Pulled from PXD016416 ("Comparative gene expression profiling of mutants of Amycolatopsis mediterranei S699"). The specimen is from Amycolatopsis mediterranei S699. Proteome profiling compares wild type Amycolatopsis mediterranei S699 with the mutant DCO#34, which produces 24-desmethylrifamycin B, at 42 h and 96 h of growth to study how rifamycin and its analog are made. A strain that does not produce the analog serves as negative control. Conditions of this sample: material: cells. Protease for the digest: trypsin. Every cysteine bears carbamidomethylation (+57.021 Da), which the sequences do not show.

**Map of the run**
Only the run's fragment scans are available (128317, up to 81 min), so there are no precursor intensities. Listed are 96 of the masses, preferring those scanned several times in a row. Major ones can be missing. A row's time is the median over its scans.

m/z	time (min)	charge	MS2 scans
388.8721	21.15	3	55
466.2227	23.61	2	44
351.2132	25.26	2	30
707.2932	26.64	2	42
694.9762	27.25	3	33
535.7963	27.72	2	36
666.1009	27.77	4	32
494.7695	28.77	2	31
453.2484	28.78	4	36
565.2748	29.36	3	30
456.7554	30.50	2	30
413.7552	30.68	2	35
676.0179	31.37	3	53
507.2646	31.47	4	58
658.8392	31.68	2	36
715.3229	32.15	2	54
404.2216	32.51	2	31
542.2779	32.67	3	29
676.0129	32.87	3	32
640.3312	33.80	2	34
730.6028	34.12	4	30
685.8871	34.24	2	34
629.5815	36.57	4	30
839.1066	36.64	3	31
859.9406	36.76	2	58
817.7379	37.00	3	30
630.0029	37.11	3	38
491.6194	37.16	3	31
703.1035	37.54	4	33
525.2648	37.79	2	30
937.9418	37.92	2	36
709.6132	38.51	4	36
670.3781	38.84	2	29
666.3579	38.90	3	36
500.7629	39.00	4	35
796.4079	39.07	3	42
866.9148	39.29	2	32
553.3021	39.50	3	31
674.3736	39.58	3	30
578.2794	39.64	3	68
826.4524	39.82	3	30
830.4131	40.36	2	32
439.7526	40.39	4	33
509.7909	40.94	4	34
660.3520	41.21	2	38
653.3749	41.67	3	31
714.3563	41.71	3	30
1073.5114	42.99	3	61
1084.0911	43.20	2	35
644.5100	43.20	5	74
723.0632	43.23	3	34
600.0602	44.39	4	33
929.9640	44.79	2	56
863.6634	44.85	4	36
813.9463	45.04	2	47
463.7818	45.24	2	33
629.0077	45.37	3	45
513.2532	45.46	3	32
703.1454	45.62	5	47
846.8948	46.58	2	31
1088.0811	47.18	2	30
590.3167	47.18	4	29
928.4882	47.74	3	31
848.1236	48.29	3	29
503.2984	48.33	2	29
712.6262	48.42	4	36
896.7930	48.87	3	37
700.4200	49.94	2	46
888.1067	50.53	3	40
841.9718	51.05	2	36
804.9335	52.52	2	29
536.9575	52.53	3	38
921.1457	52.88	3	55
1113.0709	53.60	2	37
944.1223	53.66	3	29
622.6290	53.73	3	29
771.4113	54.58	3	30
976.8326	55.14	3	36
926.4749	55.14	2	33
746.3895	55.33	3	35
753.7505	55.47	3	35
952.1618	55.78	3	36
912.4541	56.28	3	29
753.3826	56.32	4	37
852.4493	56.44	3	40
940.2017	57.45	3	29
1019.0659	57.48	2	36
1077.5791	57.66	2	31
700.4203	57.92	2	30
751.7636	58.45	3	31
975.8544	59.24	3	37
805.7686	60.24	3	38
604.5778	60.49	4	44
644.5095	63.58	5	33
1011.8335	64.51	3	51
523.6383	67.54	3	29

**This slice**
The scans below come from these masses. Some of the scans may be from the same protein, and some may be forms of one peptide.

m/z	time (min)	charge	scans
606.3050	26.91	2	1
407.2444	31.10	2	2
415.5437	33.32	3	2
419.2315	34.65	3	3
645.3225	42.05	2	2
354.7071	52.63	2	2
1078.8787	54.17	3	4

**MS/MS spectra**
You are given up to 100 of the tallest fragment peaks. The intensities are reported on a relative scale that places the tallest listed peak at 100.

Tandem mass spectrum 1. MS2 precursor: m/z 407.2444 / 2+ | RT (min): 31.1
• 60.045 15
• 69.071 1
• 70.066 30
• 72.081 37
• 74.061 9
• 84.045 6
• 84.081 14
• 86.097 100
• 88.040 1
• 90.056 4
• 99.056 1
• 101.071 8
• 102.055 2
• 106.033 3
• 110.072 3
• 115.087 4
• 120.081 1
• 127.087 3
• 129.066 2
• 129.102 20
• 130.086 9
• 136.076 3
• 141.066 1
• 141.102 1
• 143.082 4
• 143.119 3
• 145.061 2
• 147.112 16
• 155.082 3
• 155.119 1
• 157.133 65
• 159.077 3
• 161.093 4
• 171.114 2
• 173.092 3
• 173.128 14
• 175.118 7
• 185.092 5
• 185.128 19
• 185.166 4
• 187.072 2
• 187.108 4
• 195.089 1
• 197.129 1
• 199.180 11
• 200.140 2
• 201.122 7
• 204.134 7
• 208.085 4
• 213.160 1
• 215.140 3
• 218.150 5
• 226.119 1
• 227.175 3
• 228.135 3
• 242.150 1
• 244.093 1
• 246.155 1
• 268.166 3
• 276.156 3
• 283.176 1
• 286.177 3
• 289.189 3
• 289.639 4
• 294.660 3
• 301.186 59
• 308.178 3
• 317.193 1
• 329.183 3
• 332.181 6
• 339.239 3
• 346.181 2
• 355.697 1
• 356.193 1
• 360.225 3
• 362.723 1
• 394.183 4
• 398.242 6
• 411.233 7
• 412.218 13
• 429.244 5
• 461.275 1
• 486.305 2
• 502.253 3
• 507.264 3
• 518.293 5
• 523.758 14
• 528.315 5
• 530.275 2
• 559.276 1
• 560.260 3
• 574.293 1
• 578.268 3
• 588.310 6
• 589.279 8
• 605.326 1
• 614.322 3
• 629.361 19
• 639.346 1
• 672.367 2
Labelled peaks:
- immonium P, 70.07
- immonium V, 72.08
- immonium T, 74.06
- immonium Q-NH3, 84.05
- immonium K-NH3, 84.08
- immonium L/I, 86.10
- immonium Q, 101.07
- PG-CO internal, 127.09
- y1-H2O, 129.10
- y1-NH3, 130.09
- y1, 147.11
- PG internal, 155.08
- a2, 157.13
- TV-CO internal, 173.13
- b2, 185.13
- y2-NH3, 187.11
- LT-H2O internal, 197.13
- VQ-CO internal, 200.14
- TV internal, 201.12
- y2, 204.13
- LT internal, 215.14
- QP internal, 226.12
- VQ internal, 228.14
- b3-H2O, 268.17
- y3-H2O, 283.18
- b3, 286.18
- y3, 301.19
- TVQ internal, 329.18
- y7-H2O²⁺, 362.72
- prec-H2O²⁺, 398.24
- y4-H2O, 411.23
- y4-NH3, 412.22
- y4, 429.24
- y5, 528.32
- y6, 629.36
Proposed sequence: ALTVQPGK
P(correct): 0.99
Source protein: Uracil-DNA glycosylase (ung, A0A9R0NTB0)

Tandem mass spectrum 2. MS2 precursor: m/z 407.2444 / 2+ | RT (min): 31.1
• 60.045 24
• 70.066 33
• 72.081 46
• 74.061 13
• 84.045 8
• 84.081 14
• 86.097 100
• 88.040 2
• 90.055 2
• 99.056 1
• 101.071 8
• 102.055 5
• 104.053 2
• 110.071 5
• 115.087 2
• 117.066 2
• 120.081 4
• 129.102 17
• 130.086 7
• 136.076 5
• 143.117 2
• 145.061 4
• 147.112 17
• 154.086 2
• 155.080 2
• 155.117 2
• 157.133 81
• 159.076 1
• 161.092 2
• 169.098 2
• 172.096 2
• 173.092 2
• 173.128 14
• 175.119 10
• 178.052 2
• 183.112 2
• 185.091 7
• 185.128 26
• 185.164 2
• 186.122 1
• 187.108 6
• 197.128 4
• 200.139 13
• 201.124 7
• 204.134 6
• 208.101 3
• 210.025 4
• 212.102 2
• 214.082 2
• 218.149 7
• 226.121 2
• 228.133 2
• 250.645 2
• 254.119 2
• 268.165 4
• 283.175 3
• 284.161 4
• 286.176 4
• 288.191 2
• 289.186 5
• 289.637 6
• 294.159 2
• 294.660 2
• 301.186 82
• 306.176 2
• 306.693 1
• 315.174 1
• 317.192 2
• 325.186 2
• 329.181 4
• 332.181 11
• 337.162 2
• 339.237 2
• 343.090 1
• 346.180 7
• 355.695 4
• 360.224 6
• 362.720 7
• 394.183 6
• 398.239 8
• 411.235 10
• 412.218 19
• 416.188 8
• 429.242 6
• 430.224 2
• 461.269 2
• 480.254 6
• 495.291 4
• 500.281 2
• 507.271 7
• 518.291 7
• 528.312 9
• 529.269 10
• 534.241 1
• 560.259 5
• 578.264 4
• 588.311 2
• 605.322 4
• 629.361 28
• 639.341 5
The same precursor as scan 1 and at about the same time. Recurring here: scan 1's b2, b3, y1, y2, y3, y4, y5 and y6.
Labelled peaks:
- immonium P, 70.07
- immonium V, 72.08
- immonium T, 74.06
- immonium Q-NH3, 84.05
- immonium K-NH3, 84.08
- immonium L/I, 86.10
- immonium Q, 101.07
- y1-H2O, 129.10
- y1-NH3, 130.09
- y1, 147.11
- PG internal, 155.08
- a2, 157.13
- TV-CO internal, 173.13
- TV-H2O internal, 183.11
- b2, 185.13
- y2-H2O, 186.12
- y2-NH3, 187.11
- VQ-CO internal, 200.14
- TV internal, 201.12
- y2, 204.13
- QP internal, 226.12
- VQ internal, 228.13
- b3-H2O, 268.17
- y3-H2O, 283.18
- y3-NH3, 284.16
- b3, 286.18
- y3, 301.19
- y6-H2O²⁺, 306.18
- VQP internal, 325.19
- TVQ internal, 329.18
- y7-H2O²⁺, 362.72
- prec-H2O²⁺, 398.24
- y4-H2O, 411.24
- y4-NH3, 412.22
- y4, 429.24
- b5-H2O, 495.29
- y5, 528.31
- y6, 629.36
Proposed sequence: ALTVQPGK
P(correct): 0.99
Source protein: Uracil-DNA glycosylase (ung, A0A9R0NTB0)

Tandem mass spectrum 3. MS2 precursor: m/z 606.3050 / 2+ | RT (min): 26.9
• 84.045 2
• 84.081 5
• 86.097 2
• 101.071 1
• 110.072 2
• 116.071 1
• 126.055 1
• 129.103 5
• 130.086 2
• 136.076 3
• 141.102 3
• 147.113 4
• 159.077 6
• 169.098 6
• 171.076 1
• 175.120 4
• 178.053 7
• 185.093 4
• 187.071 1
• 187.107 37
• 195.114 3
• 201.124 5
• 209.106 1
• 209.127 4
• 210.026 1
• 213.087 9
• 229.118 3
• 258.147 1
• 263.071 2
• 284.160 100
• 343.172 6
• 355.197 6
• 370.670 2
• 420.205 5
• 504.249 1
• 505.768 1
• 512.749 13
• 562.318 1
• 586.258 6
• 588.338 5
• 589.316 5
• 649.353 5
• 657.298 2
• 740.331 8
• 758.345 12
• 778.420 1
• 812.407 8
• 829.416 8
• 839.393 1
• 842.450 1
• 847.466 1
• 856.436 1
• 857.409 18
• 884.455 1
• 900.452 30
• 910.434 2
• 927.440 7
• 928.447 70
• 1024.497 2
Labelled peaks:
- immonium Q-NH3, 84.05
- immonium Q, 101.07
- y2-H2O, 169.10
- y2, 187.11
- PP internal, 195.11
- TV internal, 201.12
- y3, 284.16
- b3, 343.17
- y4, 355.20
- b7-H2O²⁺, 370.67
- b8-H2O²⁺, 420.21
- b10-H2O²⁺, 504.25
- b5, 586.26
- b6, 657.30
- b7-H2O, 740.33
- b7, 758.35
- a8, 829.42
- b8-H2O, 839.39
- b8, 857.41
- a9, 900.45
- b9-H2O, 910.43
- b9, 928.45
Proposed sequence: RADQDATVAPPA
P(correct): 0.99
Source protein: ABC transporter substrate-binding protein (RAM_17095, A0A9R0NWF8)
Looks chimeric with: DAPDYSSTVQK, 2+, precursor 605.78. Ions: y1 147.11, b2 187.07, y5 562.32, y6 649.35, y8 927.44, y9 1024.50

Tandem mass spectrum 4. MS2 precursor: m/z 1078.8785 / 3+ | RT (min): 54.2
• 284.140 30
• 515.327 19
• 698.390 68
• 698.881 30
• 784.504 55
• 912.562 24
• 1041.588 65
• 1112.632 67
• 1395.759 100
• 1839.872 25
Labelled peaks:
- PW internal, 284.14
- y4, 515.33
- y12²⁺, 698.39
- y7, 784.50
- y8, 912.56
- y9, 1041.59
- y10, 1112.63
- y12, 1395.76
- b17, 1839.87
Proposed sequence: EYTEDLGHPLPSNGDLTPWAEQGVLLLNR
P(correct): 0.60
Lower-ranked matches: another sequence or form (0.40)
Source protein: Uracil-DNA glycosylase (ung, A0A9R0NTB0), if the peptide is right

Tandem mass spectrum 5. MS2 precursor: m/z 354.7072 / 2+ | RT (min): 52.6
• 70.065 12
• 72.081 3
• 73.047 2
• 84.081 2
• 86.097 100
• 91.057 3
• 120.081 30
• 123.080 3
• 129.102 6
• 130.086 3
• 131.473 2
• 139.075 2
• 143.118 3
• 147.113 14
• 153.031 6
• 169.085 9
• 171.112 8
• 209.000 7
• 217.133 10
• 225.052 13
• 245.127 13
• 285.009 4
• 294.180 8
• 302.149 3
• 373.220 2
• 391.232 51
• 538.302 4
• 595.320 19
Labelled peaks: nothing assigned
Proposed sequence: unassigned

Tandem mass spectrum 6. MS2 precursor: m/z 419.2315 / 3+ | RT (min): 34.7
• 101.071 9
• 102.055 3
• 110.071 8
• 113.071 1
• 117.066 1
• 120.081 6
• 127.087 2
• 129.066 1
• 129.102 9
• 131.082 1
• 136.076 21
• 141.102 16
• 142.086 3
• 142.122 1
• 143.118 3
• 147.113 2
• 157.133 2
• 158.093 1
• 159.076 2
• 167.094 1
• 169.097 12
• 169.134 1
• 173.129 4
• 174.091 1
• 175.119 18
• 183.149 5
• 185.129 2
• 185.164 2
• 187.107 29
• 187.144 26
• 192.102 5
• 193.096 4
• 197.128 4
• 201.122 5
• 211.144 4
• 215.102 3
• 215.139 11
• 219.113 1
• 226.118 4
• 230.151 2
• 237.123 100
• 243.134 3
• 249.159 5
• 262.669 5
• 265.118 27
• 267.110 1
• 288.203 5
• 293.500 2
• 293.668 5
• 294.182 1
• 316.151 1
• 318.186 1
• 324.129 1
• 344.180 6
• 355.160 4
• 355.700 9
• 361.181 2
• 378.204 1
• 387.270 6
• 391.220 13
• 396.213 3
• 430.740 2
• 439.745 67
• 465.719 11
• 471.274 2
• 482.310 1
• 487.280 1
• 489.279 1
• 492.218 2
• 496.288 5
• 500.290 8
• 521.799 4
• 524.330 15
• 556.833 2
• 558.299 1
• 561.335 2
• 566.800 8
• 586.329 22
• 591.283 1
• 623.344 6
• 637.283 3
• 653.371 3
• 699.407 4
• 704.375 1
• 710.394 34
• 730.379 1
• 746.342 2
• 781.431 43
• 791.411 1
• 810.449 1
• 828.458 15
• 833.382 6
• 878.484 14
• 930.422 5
Labelled peaks:
- AG-CO internal, 101.07
- immonium E, 102.06
- immonium H, 110.07
- AG internal, 129.07
- immonium Y, 136.08
- PA-CO internal, 141.10
- y1-NH3, 158.09
- PA internal, 169.10
- y1, 175.12
- LP-CO internal, 183.15
- LP internal, 211.14
- PAG internal, 226.12
- a2, 237.12
- y4²⁺, 262.67
- b2, 265.12
- EH internal, 267.11
- y2, 288.20
- y8³⁺, 293.50
- y5-H2O²⁺, 318.19
- GEH internal, 324.13
- PAGE internal, 355.16
- y6²⁺, 355.70
- b3, 378.20
- y3, 387.27
- y7²⁺, 391.22
- y8-H2O²⁺, 430.74
- y8²⁺, 439.75
- y9-H2O²⁺, 487.28
- PAGEH internal, 492.22
- y9²⁺, 496.29
- y4, 524.33
- y5, 653.37
- y6, 710.39
- y7, 781.43
- y8, 878.48
Proposed sequence: TYLPAGEHVLR
P(correct): 0.99
Source protein: Uracil-DNA glycosylase (ung, A0A9R0NTB0)

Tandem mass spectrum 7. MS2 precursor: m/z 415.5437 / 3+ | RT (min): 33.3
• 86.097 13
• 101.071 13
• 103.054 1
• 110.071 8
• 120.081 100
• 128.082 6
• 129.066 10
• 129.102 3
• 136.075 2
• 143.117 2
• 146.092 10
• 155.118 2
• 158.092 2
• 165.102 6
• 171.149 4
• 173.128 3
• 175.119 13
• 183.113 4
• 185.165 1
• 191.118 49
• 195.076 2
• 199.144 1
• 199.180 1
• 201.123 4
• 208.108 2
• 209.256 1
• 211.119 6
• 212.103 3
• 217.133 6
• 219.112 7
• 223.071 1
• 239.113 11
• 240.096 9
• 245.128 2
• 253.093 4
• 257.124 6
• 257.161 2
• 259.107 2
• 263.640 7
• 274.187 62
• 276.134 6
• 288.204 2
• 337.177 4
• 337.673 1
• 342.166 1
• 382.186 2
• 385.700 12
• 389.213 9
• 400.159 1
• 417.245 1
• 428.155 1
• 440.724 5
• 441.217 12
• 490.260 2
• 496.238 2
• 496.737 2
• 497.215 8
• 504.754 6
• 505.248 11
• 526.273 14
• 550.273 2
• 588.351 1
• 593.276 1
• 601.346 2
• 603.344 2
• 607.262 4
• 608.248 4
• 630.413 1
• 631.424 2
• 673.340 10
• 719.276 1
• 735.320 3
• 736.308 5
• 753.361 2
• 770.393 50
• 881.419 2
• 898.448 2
Labelled peaks:
- immonium Q, 101.07
- immonium H, 110.07
- immonium F, 120.08
- y1-NH3, 158.09
- y1, 175.12
- a2, 191.12
- PF-CO internal, 217.13
- b2, 219.11
- PF internal, 245.13
- HD internal, 253.09
- QQ internal, 257.12
- y2-NH3, 257.16
- y4²⁺, 263.64
- y2, 274.19
- FQ internal, 276.13
- y5²⁺, 337.18
- PFH internal, 382.19
- y6²⁺, 385.70
- y3, 389.21
- FHD internal, 400.16
- y7-H2O²⁺, 440.72
- y7-NH3²⁺, 441.22
- PFHD internal, 497.22
- y8-H2O²⁺, 504.75
- y8-NH3²⁺, 505.25
- y4, 526.27
- y5, 673.34
- y6-NH3, 753.36
- y6, 770.39
- y7-NH3, 881.42
- y7, 898.45
Proposed sequence: AFQQPFHDVR
P(correct): 0.99
Source protein: Uracil-DNA glycosylase (ung, A0A9R0NTB0)

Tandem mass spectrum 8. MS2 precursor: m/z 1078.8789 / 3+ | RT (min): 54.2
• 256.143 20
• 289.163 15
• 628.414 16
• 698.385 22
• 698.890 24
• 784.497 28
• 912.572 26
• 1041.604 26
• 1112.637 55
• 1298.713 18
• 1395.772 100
Labelled peaks:
- y2, 289.16
- y5, 628.41
- y12²⁺, 698.39
- y12²⁺+i, 698.89
- y7, 784.50
- y8, 912.57
- y9, 1041.60
- y10, 1112.64
- y11, 1298.71
- y12, 1395.77
Proposed sequence: EYTEDLGHPLPSNGDLTPWAEQGVLLLNR
P(correct): 0.90
Source protein: Uracil-DNA glycosylase (ung, A0A9R0NTB0)

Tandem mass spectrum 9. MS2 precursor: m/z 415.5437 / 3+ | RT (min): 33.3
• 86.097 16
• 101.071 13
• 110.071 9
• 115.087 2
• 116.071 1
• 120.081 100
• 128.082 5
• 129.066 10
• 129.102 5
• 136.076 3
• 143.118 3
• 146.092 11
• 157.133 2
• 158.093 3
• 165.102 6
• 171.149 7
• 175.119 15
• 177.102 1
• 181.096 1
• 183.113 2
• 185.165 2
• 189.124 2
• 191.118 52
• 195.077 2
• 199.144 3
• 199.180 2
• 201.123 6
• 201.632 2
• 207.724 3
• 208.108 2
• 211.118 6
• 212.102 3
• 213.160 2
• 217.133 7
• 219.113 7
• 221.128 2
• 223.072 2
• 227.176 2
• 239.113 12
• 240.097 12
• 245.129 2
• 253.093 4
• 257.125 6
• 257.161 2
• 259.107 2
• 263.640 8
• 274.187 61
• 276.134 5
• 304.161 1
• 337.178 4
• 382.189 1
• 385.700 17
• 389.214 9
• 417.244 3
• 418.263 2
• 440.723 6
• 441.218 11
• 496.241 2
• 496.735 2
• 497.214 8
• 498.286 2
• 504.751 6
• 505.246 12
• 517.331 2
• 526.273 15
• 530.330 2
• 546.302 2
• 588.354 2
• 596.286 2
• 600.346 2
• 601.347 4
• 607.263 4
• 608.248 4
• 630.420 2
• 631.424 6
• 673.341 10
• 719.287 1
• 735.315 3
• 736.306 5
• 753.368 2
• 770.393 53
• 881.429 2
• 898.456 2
Same precursor as scan 7 and at about the same time. Recurring here: scan 7's y2, y3, y4, y4²⁺, y5, y6, y6²⁺ and y7.
Labelled peaks:
- immonium Q, 101.07
- immonium H, 110.07
- immonium F, 120.08
- y1-NH3, 158.09
- y1, 175.12
- a2, 191.12
- PF-CO internal, 217.13
- b2, 219.11
- PF internal, 245.13
- HD internal, 253.09
- QQ internal, 257.13
- y2-NH3, 257.16
- y4²⁺, 263.64
- y2, 274.19
- FQ internal, 276.13
- PFH internal, 382.19
- y6²⁺, 385.70
- y3, 389.21
- y7-H2O²⁺, 440.72
- y7-NH3²⁺, 441.22
- PFHD internal, 497.21
- y8-H2O²⁺, 504.75
- y8-NH3²⁺, 505.25
- y4, 526.27
- PFHDV internal, 596.29
- y5, 673.34
- y6-NH3, 753.37
- y6, 770.39
- y7-NH3, 881.43
- y7, 898.46
Proposed sequence: AFQQPFHDVR
P(correct): 0.99
Source protein: Uracil-DNA glycosylase (ung, A0A9R0NTB0)

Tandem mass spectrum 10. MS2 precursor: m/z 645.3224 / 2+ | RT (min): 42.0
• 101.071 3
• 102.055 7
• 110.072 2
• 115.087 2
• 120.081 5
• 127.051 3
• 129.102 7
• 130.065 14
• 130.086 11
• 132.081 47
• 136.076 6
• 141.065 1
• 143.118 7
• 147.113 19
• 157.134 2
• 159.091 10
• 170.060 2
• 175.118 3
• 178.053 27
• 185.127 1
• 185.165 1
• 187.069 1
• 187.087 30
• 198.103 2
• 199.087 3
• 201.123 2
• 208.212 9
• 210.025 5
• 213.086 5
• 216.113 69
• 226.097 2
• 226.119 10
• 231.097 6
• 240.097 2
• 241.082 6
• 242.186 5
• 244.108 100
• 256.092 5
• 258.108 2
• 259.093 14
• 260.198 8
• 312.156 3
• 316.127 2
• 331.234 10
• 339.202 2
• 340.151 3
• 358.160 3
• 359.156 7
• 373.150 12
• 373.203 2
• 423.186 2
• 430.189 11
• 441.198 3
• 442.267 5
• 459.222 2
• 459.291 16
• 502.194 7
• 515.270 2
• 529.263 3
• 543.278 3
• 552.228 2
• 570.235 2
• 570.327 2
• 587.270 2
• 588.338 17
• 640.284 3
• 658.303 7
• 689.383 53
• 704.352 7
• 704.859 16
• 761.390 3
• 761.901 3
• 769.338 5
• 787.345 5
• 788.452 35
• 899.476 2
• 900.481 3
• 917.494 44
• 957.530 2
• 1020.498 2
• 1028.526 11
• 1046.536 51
Labelled peaks:
- immonium Q, 101.07
- immonium E, 102.06
- y1-H2O, 129.10
- y1-NH3, 130.09
- y1, 147.11
- AI-CO internal, 157.13
- immonium W, 159.09
- AI internal, 185.13
- VT internal, 201.12
- TE-H2O internal, 213.09
- a2, 216.11
- b2-H2O, 226.10
- TE internal, 231.10
- EQ-H2O internal, 240.10
- EE-H2O internal, 241.08
- y2-H2O, 242.19
- b2, 244.11
- EQ internal, 258.11
- EE internal, 259.09
- y2, 260.20
- WE internal, 316.13
- y3, 331.23
- EEV-H2O internal, 340.15
- EEV internal, 358.16
- TEQ internal, 359.16
- b3, 373.15
- y4-NH3, 442.27
- y4, 459.29
- b4, 502.19
- y5-H2O, 570.33
- y5, 588.34
- y6, 689.38
- y7, 788.45
- y8-H2O, 899.48
- y8, 917.49
- y9-H2O, 1028.53
- y9, 1046.54
Proposed sequence: GWEEVTEQAIK
P(correct): 0.99
Source protein: Uracil-DNA glycosylase (ung, A0A9R0NTB0)

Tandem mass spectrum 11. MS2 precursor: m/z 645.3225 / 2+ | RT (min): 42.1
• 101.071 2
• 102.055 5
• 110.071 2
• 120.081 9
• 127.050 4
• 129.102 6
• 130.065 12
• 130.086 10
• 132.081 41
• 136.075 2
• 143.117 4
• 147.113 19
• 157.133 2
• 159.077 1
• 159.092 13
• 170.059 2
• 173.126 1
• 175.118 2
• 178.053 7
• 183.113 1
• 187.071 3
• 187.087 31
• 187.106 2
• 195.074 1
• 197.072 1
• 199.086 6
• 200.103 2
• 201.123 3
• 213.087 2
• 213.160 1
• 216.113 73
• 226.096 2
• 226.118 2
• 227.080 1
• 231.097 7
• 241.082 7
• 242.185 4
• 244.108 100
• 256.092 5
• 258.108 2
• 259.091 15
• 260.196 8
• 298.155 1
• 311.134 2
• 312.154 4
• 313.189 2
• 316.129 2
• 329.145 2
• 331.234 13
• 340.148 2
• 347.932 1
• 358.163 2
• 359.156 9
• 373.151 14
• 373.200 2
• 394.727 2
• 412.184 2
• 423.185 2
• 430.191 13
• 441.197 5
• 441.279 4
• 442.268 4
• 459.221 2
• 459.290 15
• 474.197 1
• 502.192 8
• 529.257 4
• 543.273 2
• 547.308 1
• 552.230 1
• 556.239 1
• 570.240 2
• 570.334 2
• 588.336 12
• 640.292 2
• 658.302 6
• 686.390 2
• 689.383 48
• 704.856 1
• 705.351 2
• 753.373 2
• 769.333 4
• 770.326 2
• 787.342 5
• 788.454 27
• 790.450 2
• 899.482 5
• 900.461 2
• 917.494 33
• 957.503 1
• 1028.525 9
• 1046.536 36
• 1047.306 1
The same precursor as scan 10 and at about the same time. Shared peaks include that scan's y2, y3, y4, y5, y6, y7, y8 and y9.
Labelled peaks:
- immonium Q, 101.07
- immonium E, 102.06
- y1-H2O, 129.10
- y1-NH3, 130.09
- y1, 147.11
- immonium W, 159.09
- VT-CO internal, 173.13
- VT-H2O internal, 183.11
- QA internal, 200.10
- VT internal, 201.12
- TE-H2O internal, 213.09
- a2, 216.11
- b2-H2O, 226.10
- TE internal, 231.10
- EE-H2O internal, 241.08
- y2-H2O, 242.19
- b2, 244.11
- EQ internal, 258.11
- EE internal, 259.09
- y2, 260.20
- EQA-H2O internal, 311.13
- QAI internal, 313.19
- WE internal, 316.13
- EQA internal, 329.15
- y3, 331.23
- EEV-H2O internal, 340.15
- EEV internal, 358.16
- TEQ internal, 359.16
- b3, 373.15
- y7²⁺, 394.73
- TEQA internal, 430.19
- y4-H2O, 441.28
- y4-NH3, 442.27
- y4, 459.29
- a4, 474.20
- b4, 502.19
- y5, 588.34
- y6, 689.38
- y7, 788.45
- y8-H2O, 899.48
- y8-NH3, 900.46
- y8, 917.49
- y9-H2O, 1028.53
- y9, 1046.54
Proposed sequence: GWEEVTEQAIK
P(correct): 0.99
Source protein: Uracil-DNA glycosylase (ung, A0A9R0NTB0)

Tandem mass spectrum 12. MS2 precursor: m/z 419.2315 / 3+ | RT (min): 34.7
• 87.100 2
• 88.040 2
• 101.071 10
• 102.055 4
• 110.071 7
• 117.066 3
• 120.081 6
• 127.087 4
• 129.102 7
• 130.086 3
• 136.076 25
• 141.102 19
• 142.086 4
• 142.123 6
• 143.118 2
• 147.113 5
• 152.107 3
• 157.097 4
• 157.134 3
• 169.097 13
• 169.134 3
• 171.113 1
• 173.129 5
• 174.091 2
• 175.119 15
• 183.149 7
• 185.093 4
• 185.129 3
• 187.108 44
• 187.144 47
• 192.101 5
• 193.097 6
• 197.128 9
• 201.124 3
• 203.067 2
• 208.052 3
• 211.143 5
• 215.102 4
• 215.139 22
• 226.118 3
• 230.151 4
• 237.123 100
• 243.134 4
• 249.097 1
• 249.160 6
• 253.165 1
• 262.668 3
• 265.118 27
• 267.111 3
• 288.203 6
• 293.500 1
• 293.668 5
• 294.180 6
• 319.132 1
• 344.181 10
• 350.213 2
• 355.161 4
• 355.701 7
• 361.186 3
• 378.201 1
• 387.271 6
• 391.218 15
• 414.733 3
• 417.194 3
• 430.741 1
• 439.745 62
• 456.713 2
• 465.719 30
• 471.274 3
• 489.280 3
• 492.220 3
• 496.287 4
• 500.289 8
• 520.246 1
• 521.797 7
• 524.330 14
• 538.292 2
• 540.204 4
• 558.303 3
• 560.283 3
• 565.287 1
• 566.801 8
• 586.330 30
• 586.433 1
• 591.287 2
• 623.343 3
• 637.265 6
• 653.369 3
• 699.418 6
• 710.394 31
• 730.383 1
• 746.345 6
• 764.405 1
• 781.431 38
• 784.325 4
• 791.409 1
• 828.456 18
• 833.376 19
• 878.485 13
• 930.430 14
Same precursor as scan 6 and at about the same time. Recurring here: scan 6's y6, y6²⁺, y7, y7²⁺, y8, y8²⁺, y8³⁺ and y9²⁺.
Labelled peaks:
- immonium E, 102.06
- immonium H, 110.07
- immonium Y, 136.08
- PA-CO internal, 141.10
- PA internal, 169.10
- y1, 175.12
- LP-CO internal, 183.15
- LP internal, 211.14
- PAG internal, 226.12
- a2, 237.12
- EH-H2O internal, 249.10
- y4²⁺, 262.67
- b2, 265.12
- EH internal, 267.11
- y2, 288.20
- y8³⁺, 293.50
- PAGE internal, 355.16
- y6²⁺, 355.70
- b3, 378.20
- y3, 387.27
- y7²⁺, 391.22
- y8-H2O²⁺, 430.74
- y8²⁺, 439.75
- PAGEH internal, 492.22
- y9²⁺, 496.29
- y4, 524.33
- PAGEHV internal, 591.29
- y5, 653.37
- y6, 710.39
- y7-NH3, 764.41
- y7, 781.43
- y8, 878.49
Proposed sequence: TYLPAGEHVLR
P(correct): 0.99
Source protein: Uracil-DNA glycosylase (ung, A0A9R0NTB0)
Looks chimeric with: LTLPSGEHEFK, 3+, precursor 419.89. Ions: y1 147.11, b2 215.14, y2 294.18, y4 560.28, y6 746.35, y7 833.38, y8 930.43

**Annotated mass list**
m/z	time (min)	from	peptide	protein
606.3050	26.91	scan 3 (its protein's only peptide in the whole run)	RADQDATVAPPA	ABC transporter substrate-binding protein (A0A9R0NWF8) (rests on one peptide)
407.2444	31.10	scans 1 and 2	ALTVQPGK	ung
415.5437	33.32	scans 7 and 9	AFQQPFHDVR	ung
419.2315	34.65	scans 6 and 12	TYLPAGEHVLR	ung
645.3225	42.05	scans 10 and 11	GWEEVTEQAIK	ung
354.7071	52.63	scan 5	unassigned	-
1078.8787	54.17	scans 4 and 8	EYTEDLGHPLPSNGDLTPWAEQGVLLLNR	ung

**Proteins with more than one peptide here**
- Scans 1, 2, 6, 7, 8, 9, 10, 11 and 12: 5 peptides of Uracil-DNA glycosylase (ung, A0A9R0NTB0). These scans cover residues 41-61, 100-136 and 144-154 of its 225 residues. Scan 4 may belong here too.